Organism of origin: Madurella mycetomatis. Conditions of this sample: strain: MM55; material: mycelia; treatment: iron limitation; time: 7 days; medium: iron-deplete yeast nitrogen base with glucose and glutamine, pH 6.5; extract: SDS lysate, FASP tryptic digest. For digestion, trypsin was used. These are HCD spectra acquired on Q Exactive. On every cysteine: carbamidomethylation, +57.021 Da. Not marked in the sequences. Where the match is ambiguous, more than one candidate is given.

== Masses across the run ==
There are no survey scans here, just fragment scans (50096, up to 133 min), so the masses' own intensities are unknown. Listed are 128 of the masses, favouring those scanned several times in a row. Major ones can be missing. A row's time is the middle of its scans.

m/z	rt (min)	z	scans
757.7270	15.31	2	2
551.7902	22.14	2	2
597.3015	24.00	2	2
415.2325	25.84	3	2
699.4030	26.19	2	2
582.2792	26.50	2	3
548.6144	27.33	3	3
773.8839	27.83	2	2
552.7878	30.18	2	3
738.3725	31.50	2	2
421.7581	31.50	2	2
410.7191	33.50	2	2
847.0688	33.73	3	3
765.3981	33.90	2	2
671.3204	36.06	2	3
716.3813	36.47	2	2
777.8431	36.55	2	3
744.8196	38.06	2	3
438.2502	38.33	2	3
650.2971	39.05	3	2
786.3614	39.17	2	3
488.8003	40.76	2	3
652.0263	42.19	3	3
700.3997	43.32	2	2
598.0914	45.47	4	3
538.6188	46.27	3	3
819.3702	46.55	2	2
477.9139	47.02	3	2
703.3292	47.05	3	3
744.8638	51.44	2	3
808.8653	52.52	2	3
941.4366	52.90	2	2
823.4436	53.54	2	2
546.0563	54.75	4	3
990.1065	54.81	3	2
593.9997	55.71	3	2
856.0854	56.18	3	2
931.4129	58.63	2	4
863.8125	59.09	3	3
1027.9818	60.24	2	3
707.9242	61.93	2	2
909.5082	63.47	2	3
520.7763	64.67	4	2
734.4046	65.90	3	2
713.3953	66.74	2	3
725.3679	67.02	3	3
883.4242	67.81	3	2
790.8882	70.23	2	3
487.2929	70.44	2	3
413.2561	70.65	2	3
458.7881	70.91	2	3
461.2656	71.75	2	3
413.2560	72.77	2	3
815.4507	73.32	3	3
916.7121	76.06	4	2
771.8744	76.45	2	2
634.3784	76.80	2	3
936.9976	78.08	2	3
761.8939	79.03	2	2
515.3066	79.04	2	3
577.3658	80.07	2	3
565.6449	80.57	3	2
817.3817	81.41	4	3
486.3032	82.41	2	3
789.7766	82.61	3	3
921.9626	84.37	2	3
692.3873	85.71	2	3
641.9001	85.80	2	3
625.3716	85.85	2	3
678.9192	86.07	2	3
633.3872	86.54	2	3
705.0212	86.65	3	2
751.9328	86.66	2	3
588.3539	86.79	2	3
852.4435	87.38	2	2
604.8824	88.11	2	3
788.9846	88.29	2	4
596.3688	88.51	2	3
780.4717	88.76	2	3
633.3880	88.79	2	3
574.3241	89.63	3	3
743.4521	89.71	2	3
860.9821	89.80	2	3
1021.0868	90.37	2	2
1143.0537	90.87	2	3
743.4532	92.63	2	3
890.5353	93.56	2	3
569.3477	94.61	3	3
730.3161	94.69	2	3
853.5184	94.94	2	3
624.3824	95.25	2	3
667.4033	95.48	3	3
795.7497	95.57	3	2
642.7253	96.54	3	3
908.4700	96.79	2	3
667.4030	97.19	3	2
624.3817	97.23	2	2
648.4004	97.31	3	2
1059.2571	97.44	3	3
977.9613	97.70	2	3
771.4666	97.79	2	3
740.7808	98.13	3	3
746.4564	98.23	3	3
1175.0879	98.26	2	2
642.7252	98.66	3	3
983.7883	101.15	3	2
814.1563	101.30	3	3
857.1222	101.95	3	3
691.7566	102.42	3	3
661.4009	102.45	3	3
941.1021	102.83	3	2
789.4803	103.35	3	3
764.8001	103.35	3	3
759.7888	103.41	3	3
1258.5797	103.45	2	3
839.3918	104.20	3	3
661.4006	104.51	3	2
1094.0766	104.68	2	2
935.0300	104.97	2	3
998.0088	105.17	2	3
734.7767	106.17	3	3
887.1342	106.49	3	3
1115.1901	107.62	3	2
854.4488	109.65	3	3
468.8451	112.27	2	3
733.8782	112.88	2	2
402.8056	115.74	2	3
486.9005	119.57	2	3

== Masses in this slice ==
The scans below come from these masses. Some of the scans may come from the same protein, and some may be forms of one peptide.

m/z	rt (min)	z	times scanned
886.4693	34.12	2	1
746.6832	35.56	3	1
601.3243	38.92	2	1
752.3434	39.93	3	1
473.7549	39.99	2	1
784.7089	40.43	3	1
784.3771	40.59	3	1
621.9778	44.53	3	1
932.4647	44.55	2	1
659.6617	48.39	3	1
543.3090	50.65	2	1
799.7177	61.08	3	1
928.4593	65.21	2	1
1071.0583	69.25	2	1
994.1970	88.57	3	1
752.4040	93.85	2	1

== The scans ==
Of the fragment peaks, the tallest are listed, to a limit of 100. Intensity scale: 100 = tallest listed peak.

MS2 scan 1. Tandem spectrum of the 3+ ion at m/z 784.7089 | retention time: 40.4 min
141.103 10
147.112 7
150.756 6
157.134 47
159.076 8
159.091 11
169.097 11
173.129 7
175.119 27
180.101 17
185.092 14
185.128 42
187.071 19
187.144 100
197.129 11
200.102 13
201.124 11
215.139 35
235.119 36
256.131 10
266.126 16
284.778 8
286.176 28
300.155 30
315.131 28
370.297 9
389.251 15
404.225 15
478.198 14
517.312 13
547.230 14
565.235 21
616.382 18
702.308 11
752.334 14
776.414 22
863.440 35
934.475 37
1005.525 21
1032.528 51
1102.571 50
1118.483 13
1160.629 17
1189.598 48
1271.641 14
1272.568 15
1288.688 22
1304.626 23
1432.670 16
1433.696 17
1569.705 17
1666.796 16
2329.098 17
Assignments: 175.12 y(1) | 404.23 y(3) | 517.31 y(4) | 616.38 y(5) | 776.41 y(6) | 863.44 y(7) | 934.48 y(8) | 1005.53 y(9) | 1102.57 y(10) | 1189.60 y(11) | 1304.63 y(12) | 1432.67 y(13) | 1666.80 y(15) | 185.13 b(2) | 300.16 b(3) | 157.13 a(2) | 141.10 PA-CO internal | 159.08 AS internal | 169.10 PA internal | 185.09 SP internal | 187.07 AD internal | 187.14 LT-CO internal | 197.13 LT-H2O internal | 200.10 AQ internal | 215.14 LT internal | 235.12 PH internal | 256.13 SPA internal | 266.13 HQ internal | 315.13 DAQ internal | 565.24 PHQDS internal | 159.09 imm. W
Candidates, best first:
  LADAQWPHQDSPAASCVLTQR at M+1 - 0.80
  LADAQ(deam)WPHQDSPAASCVLTQR - 0.15
Deamidation and a 13C precursor both add about 1 Da.

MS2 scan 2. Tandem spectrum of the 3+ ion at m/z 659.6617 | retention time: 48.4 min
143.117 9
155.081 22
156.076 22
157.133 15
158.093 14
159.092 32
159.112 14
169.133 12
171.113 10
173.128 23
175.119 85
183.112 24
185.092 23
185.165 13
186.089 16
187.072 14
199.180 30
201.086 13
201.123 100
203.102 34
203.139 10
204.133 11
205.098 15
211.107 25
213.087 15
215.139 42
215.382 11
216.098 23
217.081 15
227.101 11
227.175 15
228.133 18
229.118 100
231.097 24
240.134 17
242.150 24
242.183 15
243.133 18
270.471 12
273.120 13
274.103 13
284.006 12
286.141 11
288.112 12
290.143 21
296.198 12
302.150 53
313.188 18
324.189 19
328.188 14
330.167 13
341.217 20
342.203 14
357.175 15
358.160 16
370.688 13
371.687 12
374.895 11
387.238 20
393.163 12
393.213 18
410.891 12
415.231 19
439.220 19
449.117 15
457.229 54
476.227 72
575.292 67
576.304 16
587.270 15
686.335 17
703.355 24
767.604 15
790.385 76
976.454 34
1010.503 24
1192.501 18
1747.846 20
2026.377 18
Assignments: 175.12 y(1) | 290.14 y(2) | 476.23 y(3) | 575.29 y(4) | 703.36 y(5) | 790.39 y(6) | 976.45 y(8) | 1192.50 y(10) | 243.13 b(2) | 158.09 y(1)-NH3 | 273.12 y(2)-NH3 | 686.34 y(5)-NH3 | 215.14 a(2) | 274.10 SEG internal | 302.15 PGF internal | 330.17 LSE internal | 415.23 PGFL internal | 159.09 imm. W
Candidates, best first:
  LEKPGFLSEGESQVWDR - 0.99

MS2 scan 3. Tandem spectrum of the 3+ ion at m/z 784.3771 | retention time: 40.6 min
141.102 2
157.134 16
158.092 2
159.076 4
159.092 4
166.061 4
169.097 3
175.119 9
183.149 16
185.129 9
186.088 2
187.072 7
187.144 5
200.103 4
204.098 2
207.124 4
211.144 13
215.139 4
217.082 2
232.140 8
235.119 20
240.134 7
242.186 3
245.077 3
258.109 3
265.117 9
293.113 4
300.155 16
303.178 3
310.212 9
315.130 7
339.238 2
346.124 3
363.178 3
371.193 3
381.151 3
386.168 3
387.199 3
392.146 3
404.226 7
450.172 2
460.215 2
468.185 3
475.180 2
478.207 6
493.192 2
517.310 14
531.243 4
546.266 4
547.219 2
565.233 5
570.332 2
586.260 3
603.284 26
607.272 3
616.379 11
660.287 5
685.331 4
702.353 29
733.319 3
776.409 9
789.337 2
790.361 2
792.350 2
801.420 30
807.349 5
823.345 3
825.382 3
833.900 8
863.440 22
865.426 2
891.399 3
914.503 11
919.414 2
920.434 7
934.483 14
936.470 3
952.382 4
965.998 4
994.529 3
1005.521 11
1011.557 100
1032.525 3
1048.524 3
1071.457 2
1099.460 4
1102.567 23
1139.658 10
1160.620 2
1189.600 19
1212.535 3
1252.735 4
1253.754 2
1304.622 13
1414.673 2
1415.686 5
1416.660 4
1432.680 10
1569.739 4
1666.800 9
Assignments: 175.12 y(1) | 303.18 y(2) | 404.23 y(3) | 517.31 y(4) | 616.38 y(5) | 776.41 y(6) | 863.44 y(7) | 934.48 y(8) | 1005.52 y(9) | 1102.57 y(10) | 1189.60 y(11) | 1304.62 y(12) | 1432.68 y(13) | 1569.74 y(14) | 1666.80 y(15) | 833.90 y(15)++ | 185.13 b(2) | 300.16 b(3) | 371.19 b(4) | 685.33 b(6) | 158.09 y(1)-NH3 | 387.20 y(3)-NH3 | 1414.67 y(13)-H2O | 825.38 y(15)-NH3++ | 157.13 a(2) | 240.13 PAA internal | 258.11 ADA internal | 315.13 DAQ internal | 363.18 PHQ internal | 381.15 HQD internal | 386.17 ADAQ internal | 468.19 HQDS internal | 478.21 PHQD internal | 565.23 PHQDS internal | 159.09 imm. W
Candidates, best first:
  LADAQWPHQDSPAASCVLTQR - 0.99

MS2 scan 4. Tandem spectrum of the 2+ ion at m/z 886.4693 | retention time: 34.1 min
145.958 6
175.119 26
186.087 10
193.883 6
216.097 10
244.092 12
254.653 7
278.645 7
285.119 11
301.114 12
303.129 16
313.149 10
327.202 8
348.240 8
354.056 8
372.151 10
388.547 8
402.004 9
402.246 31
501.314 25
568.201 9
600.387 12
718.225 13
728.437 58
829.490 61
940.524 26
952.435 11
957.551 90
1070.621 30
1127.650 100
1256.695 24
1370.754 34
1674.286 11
Assignments: 175.12 y(1) | 402.25 y(4) | 501.31 y(5) | 600.39 y(6) | 728.44 y(8) | 829.49 y(9) | 957.55 y(10) | 1070.62 y(11) | 1127.65 y(12) | 1256.70 y(13) | 1370.75 y(14) | 940.52 y(10)-NH3 | 313.15 b(4)-H2O | 186.09 AN internal | 216.10 SGA internal | 244.09 NE internal | 301.11 NEG internal | 303.13 SSGA internal | 327.20 GAVV internal | 372.15 GANE internal
Candidates, best first:
  VSSGANEGIQTGAVVGAVR - 0.99

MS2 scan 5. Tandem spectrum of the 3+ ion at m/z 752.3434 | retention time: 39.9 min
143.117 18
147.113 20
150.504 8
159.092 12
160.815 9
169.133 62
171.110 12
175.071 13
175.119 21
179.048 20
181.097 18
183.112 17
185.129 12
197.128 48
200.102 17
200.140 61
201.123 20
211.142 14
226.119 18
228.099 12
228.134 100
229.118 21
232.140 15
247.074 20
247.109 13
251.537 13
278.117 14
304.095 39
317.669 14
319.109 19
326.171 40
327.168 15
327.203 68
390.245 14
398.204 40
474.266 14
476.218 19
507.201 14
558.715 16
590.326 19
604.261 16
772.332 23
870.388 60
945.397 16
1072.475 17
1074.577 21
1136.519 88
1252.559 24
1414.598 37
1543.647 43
Assignments: 147.11 y(1) | 590.33 y(5) | 1136.52 y(11) | 1414.60 y(13) | 1543.65 y(14) | 772.33 y(14)++ | 870.39 y(16)++ | 304.10 GMD internal | 326.17 DLP internal | 604.26 PVEYD internal
Candidates, best first:
  VGMDLPVEYDGSGESEREGTK - 0.90

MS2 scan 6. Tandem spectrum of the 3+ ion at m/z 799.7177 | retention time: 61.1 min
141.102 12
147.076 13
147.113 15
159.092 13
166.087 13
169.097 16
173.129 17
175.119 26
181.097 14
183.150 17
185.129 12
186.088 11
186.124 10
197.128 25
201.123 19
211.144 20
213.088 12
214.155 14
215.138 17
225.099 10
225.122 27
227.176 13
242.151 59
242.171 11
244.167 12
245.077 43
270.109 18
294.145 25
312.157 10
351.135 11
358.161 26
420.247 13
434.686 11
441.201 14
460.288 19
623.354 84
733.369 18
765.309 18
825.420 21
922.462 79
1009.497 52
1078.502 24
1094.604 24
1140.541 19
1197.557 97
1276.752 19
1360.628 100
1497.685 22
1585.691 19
Assignments: 175.12 y(1) | 460.29 y(4) | 623.35 y(5) | 825.42 y(7) | 922.46 y(8) | 1009.50 y(9) | 1140.54 y(10) | 1197.56 y(11) | 1360.63 y(12) | 1497.69 y(13) | 1078.50 y(19)++ | 242.15 b(2) | 225.12 b(2)-NH3 | 214.16 a(2) | 185.13 AI internal | 197.13 LT-H2O internal | 215.14 LT internal | 225.10 SH internal | 245.08 DE internal | 358.16 IDE internal
Candidates, best first:
  IQIDELTSHYGMSPSDYTAIR - 0.99

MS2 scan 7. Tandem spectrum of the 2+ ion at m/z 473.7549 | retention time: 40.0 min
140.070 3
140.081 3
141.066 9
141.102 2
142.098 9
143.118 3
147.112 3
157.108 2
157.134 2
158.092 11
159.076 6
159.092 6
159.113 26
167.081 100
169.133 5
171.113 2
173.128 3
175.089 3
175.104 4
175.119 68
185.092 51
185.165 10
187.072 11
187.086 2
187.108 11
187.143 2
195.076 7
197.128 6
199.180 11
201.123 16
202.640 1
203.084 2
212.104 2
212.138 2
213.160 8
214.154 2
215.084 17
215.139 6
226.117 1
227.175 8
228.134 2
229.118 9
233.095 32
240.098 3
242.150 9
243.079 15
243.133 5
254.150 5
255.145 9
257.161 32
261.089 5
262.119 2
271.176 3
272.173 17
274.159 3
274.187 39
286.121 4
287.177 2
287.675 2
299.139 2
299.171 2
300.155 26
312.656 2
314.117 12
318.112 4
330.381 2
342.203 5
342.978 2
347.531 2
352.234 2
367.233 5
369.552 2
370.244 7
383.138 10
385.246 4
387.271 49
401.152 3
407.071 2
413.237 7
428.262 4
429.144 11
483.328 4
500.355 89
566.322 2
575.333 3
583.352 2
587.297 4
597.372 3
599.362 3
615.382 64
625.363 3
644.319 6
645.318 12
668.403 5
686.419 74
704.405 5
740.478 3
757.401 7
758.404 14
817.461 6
Assignments: 175.12 y(1) | 274.19 y(2) | 387.27 y(3) | 500.36 y(4) | 615.38 y(5) | 686.42 y(6) | 817.46 y(7) | 261.09 b(2) | 157.11 y(1)-H2O | 158.09 y(1)-NH3 | 257.16 y(2)-NH3 | 370.24 y(3)-NH3 | 483.33 y(4)-NH3 | 597.37 y(5)-H2O | 668.40 y(6)-H2O | 243.08 b(2)-H2O | 314.12 b(3)-H2O | 429.14 b(4)-H2O | 233.10 a(2) | 159.08 AD-CO internal | 175.09 MA-CO internal | 185.17 IV-CO internal | 187.07 AD internal | 199.18 LI-CO internal | 201.12 DL-CO internal | 203.08 MA internal | 213.16 IV internal | 227.18 LI internal | 229.12 DL internal | 300.16 ADL internal | 318.11 MAD internal | 342.20 DLI internal | 413.24 ADLI internal
Candidates, best first:
  EMADLIVR - 0.99

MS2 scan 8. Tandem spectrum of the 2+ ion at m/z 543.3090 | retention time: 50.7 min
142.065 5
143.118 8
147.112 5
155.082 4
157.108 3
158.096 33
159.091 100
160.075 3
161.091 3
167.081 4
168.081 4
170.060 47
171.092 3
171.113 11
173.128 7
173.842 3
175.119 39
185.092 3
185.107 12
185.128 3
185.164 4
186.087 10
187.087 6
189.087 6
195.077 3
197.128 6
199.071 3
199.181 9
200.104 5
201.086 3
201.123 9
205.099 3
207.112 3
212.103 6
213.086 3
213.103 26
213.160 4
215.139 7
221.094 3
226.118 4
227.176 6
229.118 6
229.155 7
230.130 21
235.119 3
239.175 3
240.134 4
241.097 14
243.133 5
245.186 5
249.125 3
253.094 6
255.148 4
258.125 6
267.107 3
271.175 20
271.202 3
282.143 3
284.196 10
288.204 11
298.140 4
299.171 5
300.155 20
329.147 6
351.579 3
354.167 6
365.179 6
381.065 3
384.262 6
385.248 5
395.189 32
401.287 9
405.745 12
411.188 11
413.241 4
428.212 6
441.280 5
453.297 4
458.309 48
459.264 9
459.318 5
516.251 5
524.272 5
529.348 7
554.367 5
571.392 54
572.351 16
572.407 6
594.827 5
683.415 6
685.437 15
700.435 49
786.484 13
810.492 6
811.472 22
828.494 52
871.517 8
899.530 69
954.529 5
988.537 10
Assignments: 175.12 y(1) | 288.20 y(2) | 458.31 y(4) | 700.44 y(6) | 828.49 y(7) | 899.53 y(8) | 258.13 b(2) | 157.11 y(1)-H2O | 271.18 y(2)-NH3 | 441.28 y(4)-NH3 | 683.42 y(6)-NH3 | 811.47 y(7)-NH3 | 405.75 y(7)-H2O++ | 230.13 a(2) | 143.12 AV-CO internal | 171.11 AV internal | 185.16 VL-CO internal | 200.10 AQ internal | 201.09 EA internal | 213.16 VL internal | 215.14 IE-CO internal | 243.13 IE internal | 282.14 EAV-H2O internal | 284.20 AVL internal | 300.16 EAV internal | 413.24 IEAV internal | 159.09 imm. W
Candidates, best first:
  WAQIEAVLR - 0.65
  something unlisted - 0.35

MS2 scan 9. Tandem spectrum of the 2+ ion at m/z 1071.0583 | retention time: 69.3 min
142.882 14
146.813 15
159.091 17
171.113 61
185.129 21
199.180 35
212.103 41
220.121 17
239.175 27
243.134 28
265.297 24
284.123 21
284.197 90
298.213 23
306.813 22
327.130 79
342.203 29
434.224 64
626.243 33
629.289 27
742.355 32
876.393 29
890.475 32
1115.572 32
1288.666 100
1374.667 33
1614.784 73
Assignments: 434.22 y(4) | 890.48 y(8) | 1288.67 y(12) | 1614.78 y(15) | 171.11 b(2) | 284.20 b(3) | 185.13 AL internal | 212.10 PN internal | 243.13 LE internal | 298.21 ALL internal | 327.13 PND internal | 626.24 PNDPSD internal
Candidates, best first:
  VALLEPNDPSDVTEIIGTEK at M+1 - 0.90

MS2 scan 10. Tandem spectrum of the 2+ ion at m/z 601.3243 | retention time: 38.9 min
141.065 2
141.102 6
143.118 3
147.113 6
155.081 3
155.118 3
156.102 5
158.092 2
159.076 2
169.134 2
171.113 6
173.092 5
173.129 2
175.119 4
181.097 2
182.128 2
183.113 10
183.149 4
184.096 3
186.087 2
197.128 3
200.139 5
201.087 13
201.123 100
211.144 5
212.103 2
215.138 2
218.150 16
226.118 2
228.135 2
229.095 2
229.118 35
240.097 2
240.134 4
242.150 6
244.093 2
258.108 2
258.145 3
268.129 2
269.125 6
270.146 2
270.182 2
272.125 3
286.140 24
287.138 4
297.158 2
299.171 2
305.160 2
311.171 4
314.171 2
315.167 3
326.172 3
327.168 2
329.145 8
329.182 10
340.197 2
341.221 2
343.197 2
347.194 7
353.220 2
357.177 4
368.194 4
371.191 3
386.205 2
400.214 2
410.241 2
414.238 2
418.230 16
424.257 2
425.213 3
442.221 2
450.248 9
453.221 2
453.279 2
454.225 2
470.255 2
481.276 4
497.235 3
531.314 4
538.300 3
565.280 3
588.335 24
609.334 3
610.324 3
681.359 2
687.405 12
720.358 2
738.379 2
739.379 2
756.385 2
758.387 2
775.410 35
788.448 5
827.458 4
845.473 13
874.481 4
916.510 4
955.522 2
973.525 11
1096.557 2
Assignments: nothing assigned
Candidates, best first: no peptide assigned

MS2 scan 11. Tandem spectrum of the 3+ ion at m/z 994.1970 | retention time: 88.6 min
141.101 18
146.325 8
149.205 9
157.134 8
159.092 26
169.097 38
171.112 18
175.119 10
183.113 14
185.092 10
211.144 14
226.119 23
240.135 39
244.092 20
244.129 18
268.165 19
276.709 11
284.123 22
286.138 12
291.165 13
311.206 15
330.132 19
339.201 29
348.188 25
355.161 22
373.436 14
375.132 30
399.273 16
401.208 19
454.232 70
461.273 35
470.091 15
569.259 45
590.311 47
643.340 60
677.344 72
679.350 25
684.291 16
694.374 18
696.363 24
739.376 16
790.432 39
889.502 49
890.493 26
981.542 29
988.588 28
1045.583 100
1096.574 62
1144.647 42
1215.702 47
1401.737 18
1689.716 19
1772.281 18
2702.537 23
Assignments: 291.17 y(3) | 348.19 y(4) | 461.27 y(5) | 590.31 y(6) | 677.34 y(7) | 790.43 y(8) | 889.50 y(9) | 1045.58 y(11) | 1144.65 y(12) | 1215.70 y(13) | 401.21 b(4) | 643.34 b(6) | 981.54 b(9) | 1096.57 b(10) | 268.17 b(3)-H2O | 141.10 PA-CO internal | 169.10 PA internal | 171.11 AV internal | 226.12 PQ internal | 240.14 PAA internal | 244.13 DK internal | 284.12 DPA internal | 286.14 AVD internal | 330.13 VDD internal | 339.20 PQL internal | 355.16 DPAA internal | 454.23 PQLD internal | 569.26 PAAVDD internal
Candidates, best first:
  ATLDKNPQLDPAAVDDVAVGVVLSELGGSK at M+2 - 0.90

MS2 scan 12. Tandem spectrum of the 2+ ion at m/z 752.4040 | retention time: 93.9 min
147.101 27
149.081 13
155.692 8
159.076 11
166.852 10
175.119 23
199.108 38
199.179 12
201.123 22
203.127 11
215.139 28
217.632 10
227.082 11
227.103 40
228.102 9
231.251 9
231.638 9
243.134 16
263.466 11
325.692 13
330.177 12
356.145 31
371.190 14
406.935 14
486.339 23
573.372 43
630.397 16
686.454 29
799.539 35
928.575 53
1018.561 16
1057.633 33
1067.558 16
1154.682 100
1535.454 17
Assignments: 175.12 y(1) | 486.34 y(4) | 573.37 y(5) | 686.45 y(6) | 799.54 y(7) | 928.58 y(8) | 1057.63 y(9) | 1154.68 y(10) | 159.08 a(2) | 199.11 PE-CO internal | 201.12 LS internal | 215.14 EL-CO internal | 227.10 PE internal | 243.13 EL internal | 356.15 PEE internal
Candidates, best first:
  DAYPEELLSVVLR - 0.99

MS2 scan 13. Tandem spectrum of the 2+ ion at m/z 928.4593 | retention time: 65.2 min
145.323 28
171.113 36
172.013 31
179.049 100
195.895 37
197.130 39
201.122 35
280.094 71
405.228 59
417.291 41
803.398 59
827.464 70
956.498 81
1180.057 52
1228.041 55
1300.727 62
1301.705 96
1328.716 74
Assignments: 179.05 y(1) | 280.09 y(2) | 827.46 b(7) | 956.50 b(8) | 1328.72 b(12)
Candidates, best first:
  REVLETVEASTIFTTC - 0.90

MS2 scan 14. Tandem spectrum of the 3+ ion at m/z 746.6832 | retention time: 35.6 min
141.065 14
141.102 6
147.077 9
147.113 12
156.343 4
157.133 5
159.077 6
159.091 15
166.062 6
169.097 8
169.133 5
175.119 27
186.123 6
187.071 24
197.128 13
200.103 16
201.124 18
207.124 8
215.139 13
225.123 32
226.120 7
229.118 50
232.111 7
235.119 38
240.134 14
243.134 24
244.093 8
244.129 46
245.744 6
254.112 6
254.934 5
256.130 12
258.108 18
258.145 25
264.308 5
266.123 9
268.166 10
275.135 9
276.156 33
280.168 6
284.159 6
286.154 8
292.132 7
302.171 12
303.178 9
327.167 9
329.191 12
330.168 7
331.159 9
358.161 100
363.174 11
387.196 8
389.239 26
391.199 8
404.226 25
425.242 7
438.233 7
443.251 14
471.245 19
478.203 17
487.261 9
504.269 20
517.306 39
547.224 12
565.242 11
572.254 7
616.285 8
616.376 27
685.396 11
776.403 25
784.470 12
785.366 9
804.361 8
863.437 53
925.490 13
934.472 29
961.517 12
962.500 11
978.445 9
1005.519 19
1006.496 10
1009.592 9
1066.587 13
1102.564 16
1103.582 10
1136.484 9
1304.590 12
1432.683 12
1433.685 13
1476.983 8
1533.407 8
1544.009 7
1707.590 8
Relative to scan 3, the neutral mass is about 113.08 Da lighter. Recurring here: that scan's y(4), y(5), y(6), y(7), y(8), y(9), y(10) and y(13). Shifted by that mass: that scan's b(3) to 187.07 (b(2) here), b(4) to 258.11 (b(3) here), b(6) to 572.25 (b(5) here).
Assignments: 175.12 y(1) | 303.18 y(2) | 404.23 y(3) | 517.31 y(4) | 616.38 y(5) | 776.40 y(6) | 863.44 y(7) | 934.47 y(8) | 1005.52 y(9) | 1102.56 y(10) | 1432.68 y(13) | 785.37 y(14)++ | 187.07 b(2) | 258.11 b(3) | 572.25 b(5) | 1136.48 b(10) | 1304.59 b(12) | 286.15 y(2)-NH3 | 387.20 y(3)-NH3 | 159.08 a(2) | 240.13 PAA internal | 256.13 SPA internal | 327.17 SPAA internal | 363.17 PHQ internal | 478.20 PHQD internal | 159.09 imm. W | 1433.69 y(13) M+1
Candidates, best first:
  ADAQWPHQDSPAASCVLTQR - 0.99

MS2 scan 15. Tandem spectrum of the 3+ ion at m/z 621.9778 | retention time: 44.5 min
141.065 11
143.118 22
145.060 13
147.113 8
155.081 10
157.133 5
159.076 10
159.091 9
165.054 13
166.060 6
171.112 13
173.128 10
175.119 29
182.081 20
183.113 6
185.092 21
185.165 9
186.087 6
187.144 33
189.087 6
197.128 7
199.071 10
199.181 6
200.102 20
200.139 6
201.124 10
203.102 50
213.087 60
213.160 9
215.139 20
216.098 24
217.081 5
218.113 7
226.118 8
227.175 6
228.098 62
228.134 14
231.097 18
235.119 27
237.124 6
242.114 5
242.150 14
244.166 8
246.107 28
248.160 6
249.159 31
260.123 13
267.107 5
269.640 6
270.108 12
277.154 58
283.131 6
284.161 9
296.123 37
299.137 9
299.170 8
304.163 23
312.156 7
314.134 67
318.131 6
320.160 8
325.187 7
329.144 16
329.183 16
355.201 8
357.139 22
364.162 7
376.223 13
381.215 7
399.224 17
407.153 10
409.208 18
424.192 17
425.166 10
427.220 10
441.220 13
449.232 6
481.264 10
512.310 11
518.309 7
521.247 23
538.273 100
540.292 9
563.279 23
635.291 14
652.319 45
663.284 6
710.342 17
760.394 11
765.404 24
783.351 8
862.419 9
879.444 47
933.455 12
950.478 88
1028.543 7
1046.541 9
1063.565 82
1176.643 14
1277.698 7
Assignments: 175.12 y(1) | 304.16 y(2) | 441.22 y(3) | 538.27 y(4) | 269.64 y(4)++ | 652.32 y(5) | 765.40 y(6) | 879.44 y(7) | 950.48 y(8) | 1063.57 y(9) | 1176.64 y(10) | 1277.70 y(11) | 145.06 b(2) | 246.11 b(3) | 424.19 y(3)-NH3 | 521.25 y(4)-NH3 | 635.29 y(5)-NH3 | 862.42 y(7)-NH3 | 933.46 y(8)-NH3 | 1046.54 y(9)-NH3 | 228.10 b(3)-H2O | 357.14 b(4)-H2O | 783.35 b(8)-H2O | 218.11 a(3) | 296.12 PDT-H2O internal | 299.17 LAN internal | 314.13 PDT internal | 325.19 LNP internal | 364.16 PHE internal | 427.22 PDTI internal
Candidates, best first:
  SGTEPDTILANLNPHER - 0.99

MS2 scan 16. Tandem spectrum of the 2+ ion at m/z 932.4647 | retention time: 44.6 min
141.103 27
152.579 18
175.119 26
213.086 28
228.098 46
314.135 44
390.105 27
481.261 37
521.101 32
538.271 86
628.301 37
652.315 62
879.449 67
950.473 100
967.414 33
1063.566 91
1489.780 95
Same neutral mass as scan 15, at another charge and at about the same time. The peaks in common include that scan's y(1), y(4), y(5), y(7), y(8) and y(9).
Assignments: 175.12 y(1) | 538.27 y(4) | 652.32 y(5) | 879.45 y(7) | 950.47 y(8) | 1063.57 y(9) | 1489.78 y(13) | 228.10 b(3)-H2O | 213.09 PD internal | 314.14 PDT internal
Candidates, best first:
  SGTEPDTILANLNPHER - 0.90

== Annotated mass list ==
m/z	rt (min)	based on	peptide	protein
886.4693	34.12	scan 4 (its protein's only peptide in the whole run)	VSSGANEGIQTGAVVGAVR	Replication factor C subunit 3 (A0A175W6T8) (rests on one peptide)
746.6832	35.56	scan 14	ADAQWPHQDSPAASCVLTQR	G domain-containing protein (A0A175WGE2)
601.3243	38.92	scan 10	unknown	-
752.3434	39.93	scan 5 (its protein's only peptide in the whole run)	VGMDLPVEYDGSGESEREGTK	ATP synthase assembly factor FMC1, mitochondrial (A0A175VTW8) (rests on one peptide)
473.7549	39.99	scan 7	EMADLIVR	G domain-containing protein (A0A175WGE2)
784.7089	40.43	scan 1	LADAQWPHQDSPAASCVLTQR at M+1 (uncertain)	G domain-containing protein (A0A175WGE2)
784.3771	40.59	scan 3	LADAQWPHQDSPAASCVLTQR	G domain-containing protein (A0A175WGE2)
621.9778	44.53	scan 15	SGTEPDTILANLNPHER	G domain-containing protein (A0A175WGE2)
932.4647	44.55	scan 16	SGTEPDTILANLNPHER	G domain-containing protein (A0A175WGE2)
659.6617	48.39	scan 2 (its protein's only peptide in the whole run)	LEKPGFLSEGESQVWDR	Altered inheritance of mitochondria protein 1 (A0A175WG09) (rests on one peptide)
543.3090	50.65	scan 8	WAQIEAVLR (uncertain)	-
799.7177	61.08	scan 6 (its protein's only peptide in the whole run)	IQIDELTSHYGMSPSDYTAIR	4-amino-5-hydroxymethyl-2-methylpyrimidine phosphate synthase (A0A175VWK1) (rests on one peptide)
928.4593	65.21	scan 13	REVLETVEASTIFTTC	G domain-containing protein (A0A175WGE2)
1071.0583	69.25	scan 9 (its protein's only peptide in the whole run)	VALLEPNDPSDVTEIIGTEK at M+1	4-amino-5-hydroxymethyl-2-methylpyrimidine phosphate synthase (A0A175VWK1) (rests on one peptide)
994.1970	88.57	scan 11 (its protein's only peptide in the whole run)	ATLDKNPQLDPAAVDDVAVGVVLSELGGSK at M+2	acetyl-CoA C-acyltransferase (A0A175WFB4) (rests on one peptide)
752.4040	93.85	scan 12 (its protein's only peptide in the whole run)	DAYPEELLSVVLR	acetyl-CoA C-acyltransferase (A0A175WFB4) (rests on one peptide)

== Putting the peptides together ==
- Scans 1, 3, 7, 13, 14, 15 and 16: 5 peptides of G domain-containing protein (MMYC01_201089, A0A175WGE2). These scans cover residues 333-349, 367-387, 403-418 and 423-430 of its 486 residues.
- Scans 6 and 9: 2 peptides of 4-amino-5-hydroxymethyl-2-methylpyrimidine phosphate synthase (MMYC01_207817, A0A175VWK1). These scans cover residues 37-56 and 120-140 of its 345 residues.
- Scans 11 and 12: 2 peptides of acetyl-CoA C-acyltransferase (MMYC01_200957, A0A175WFB4). These scans cover residues 39-81 of its 419 residues.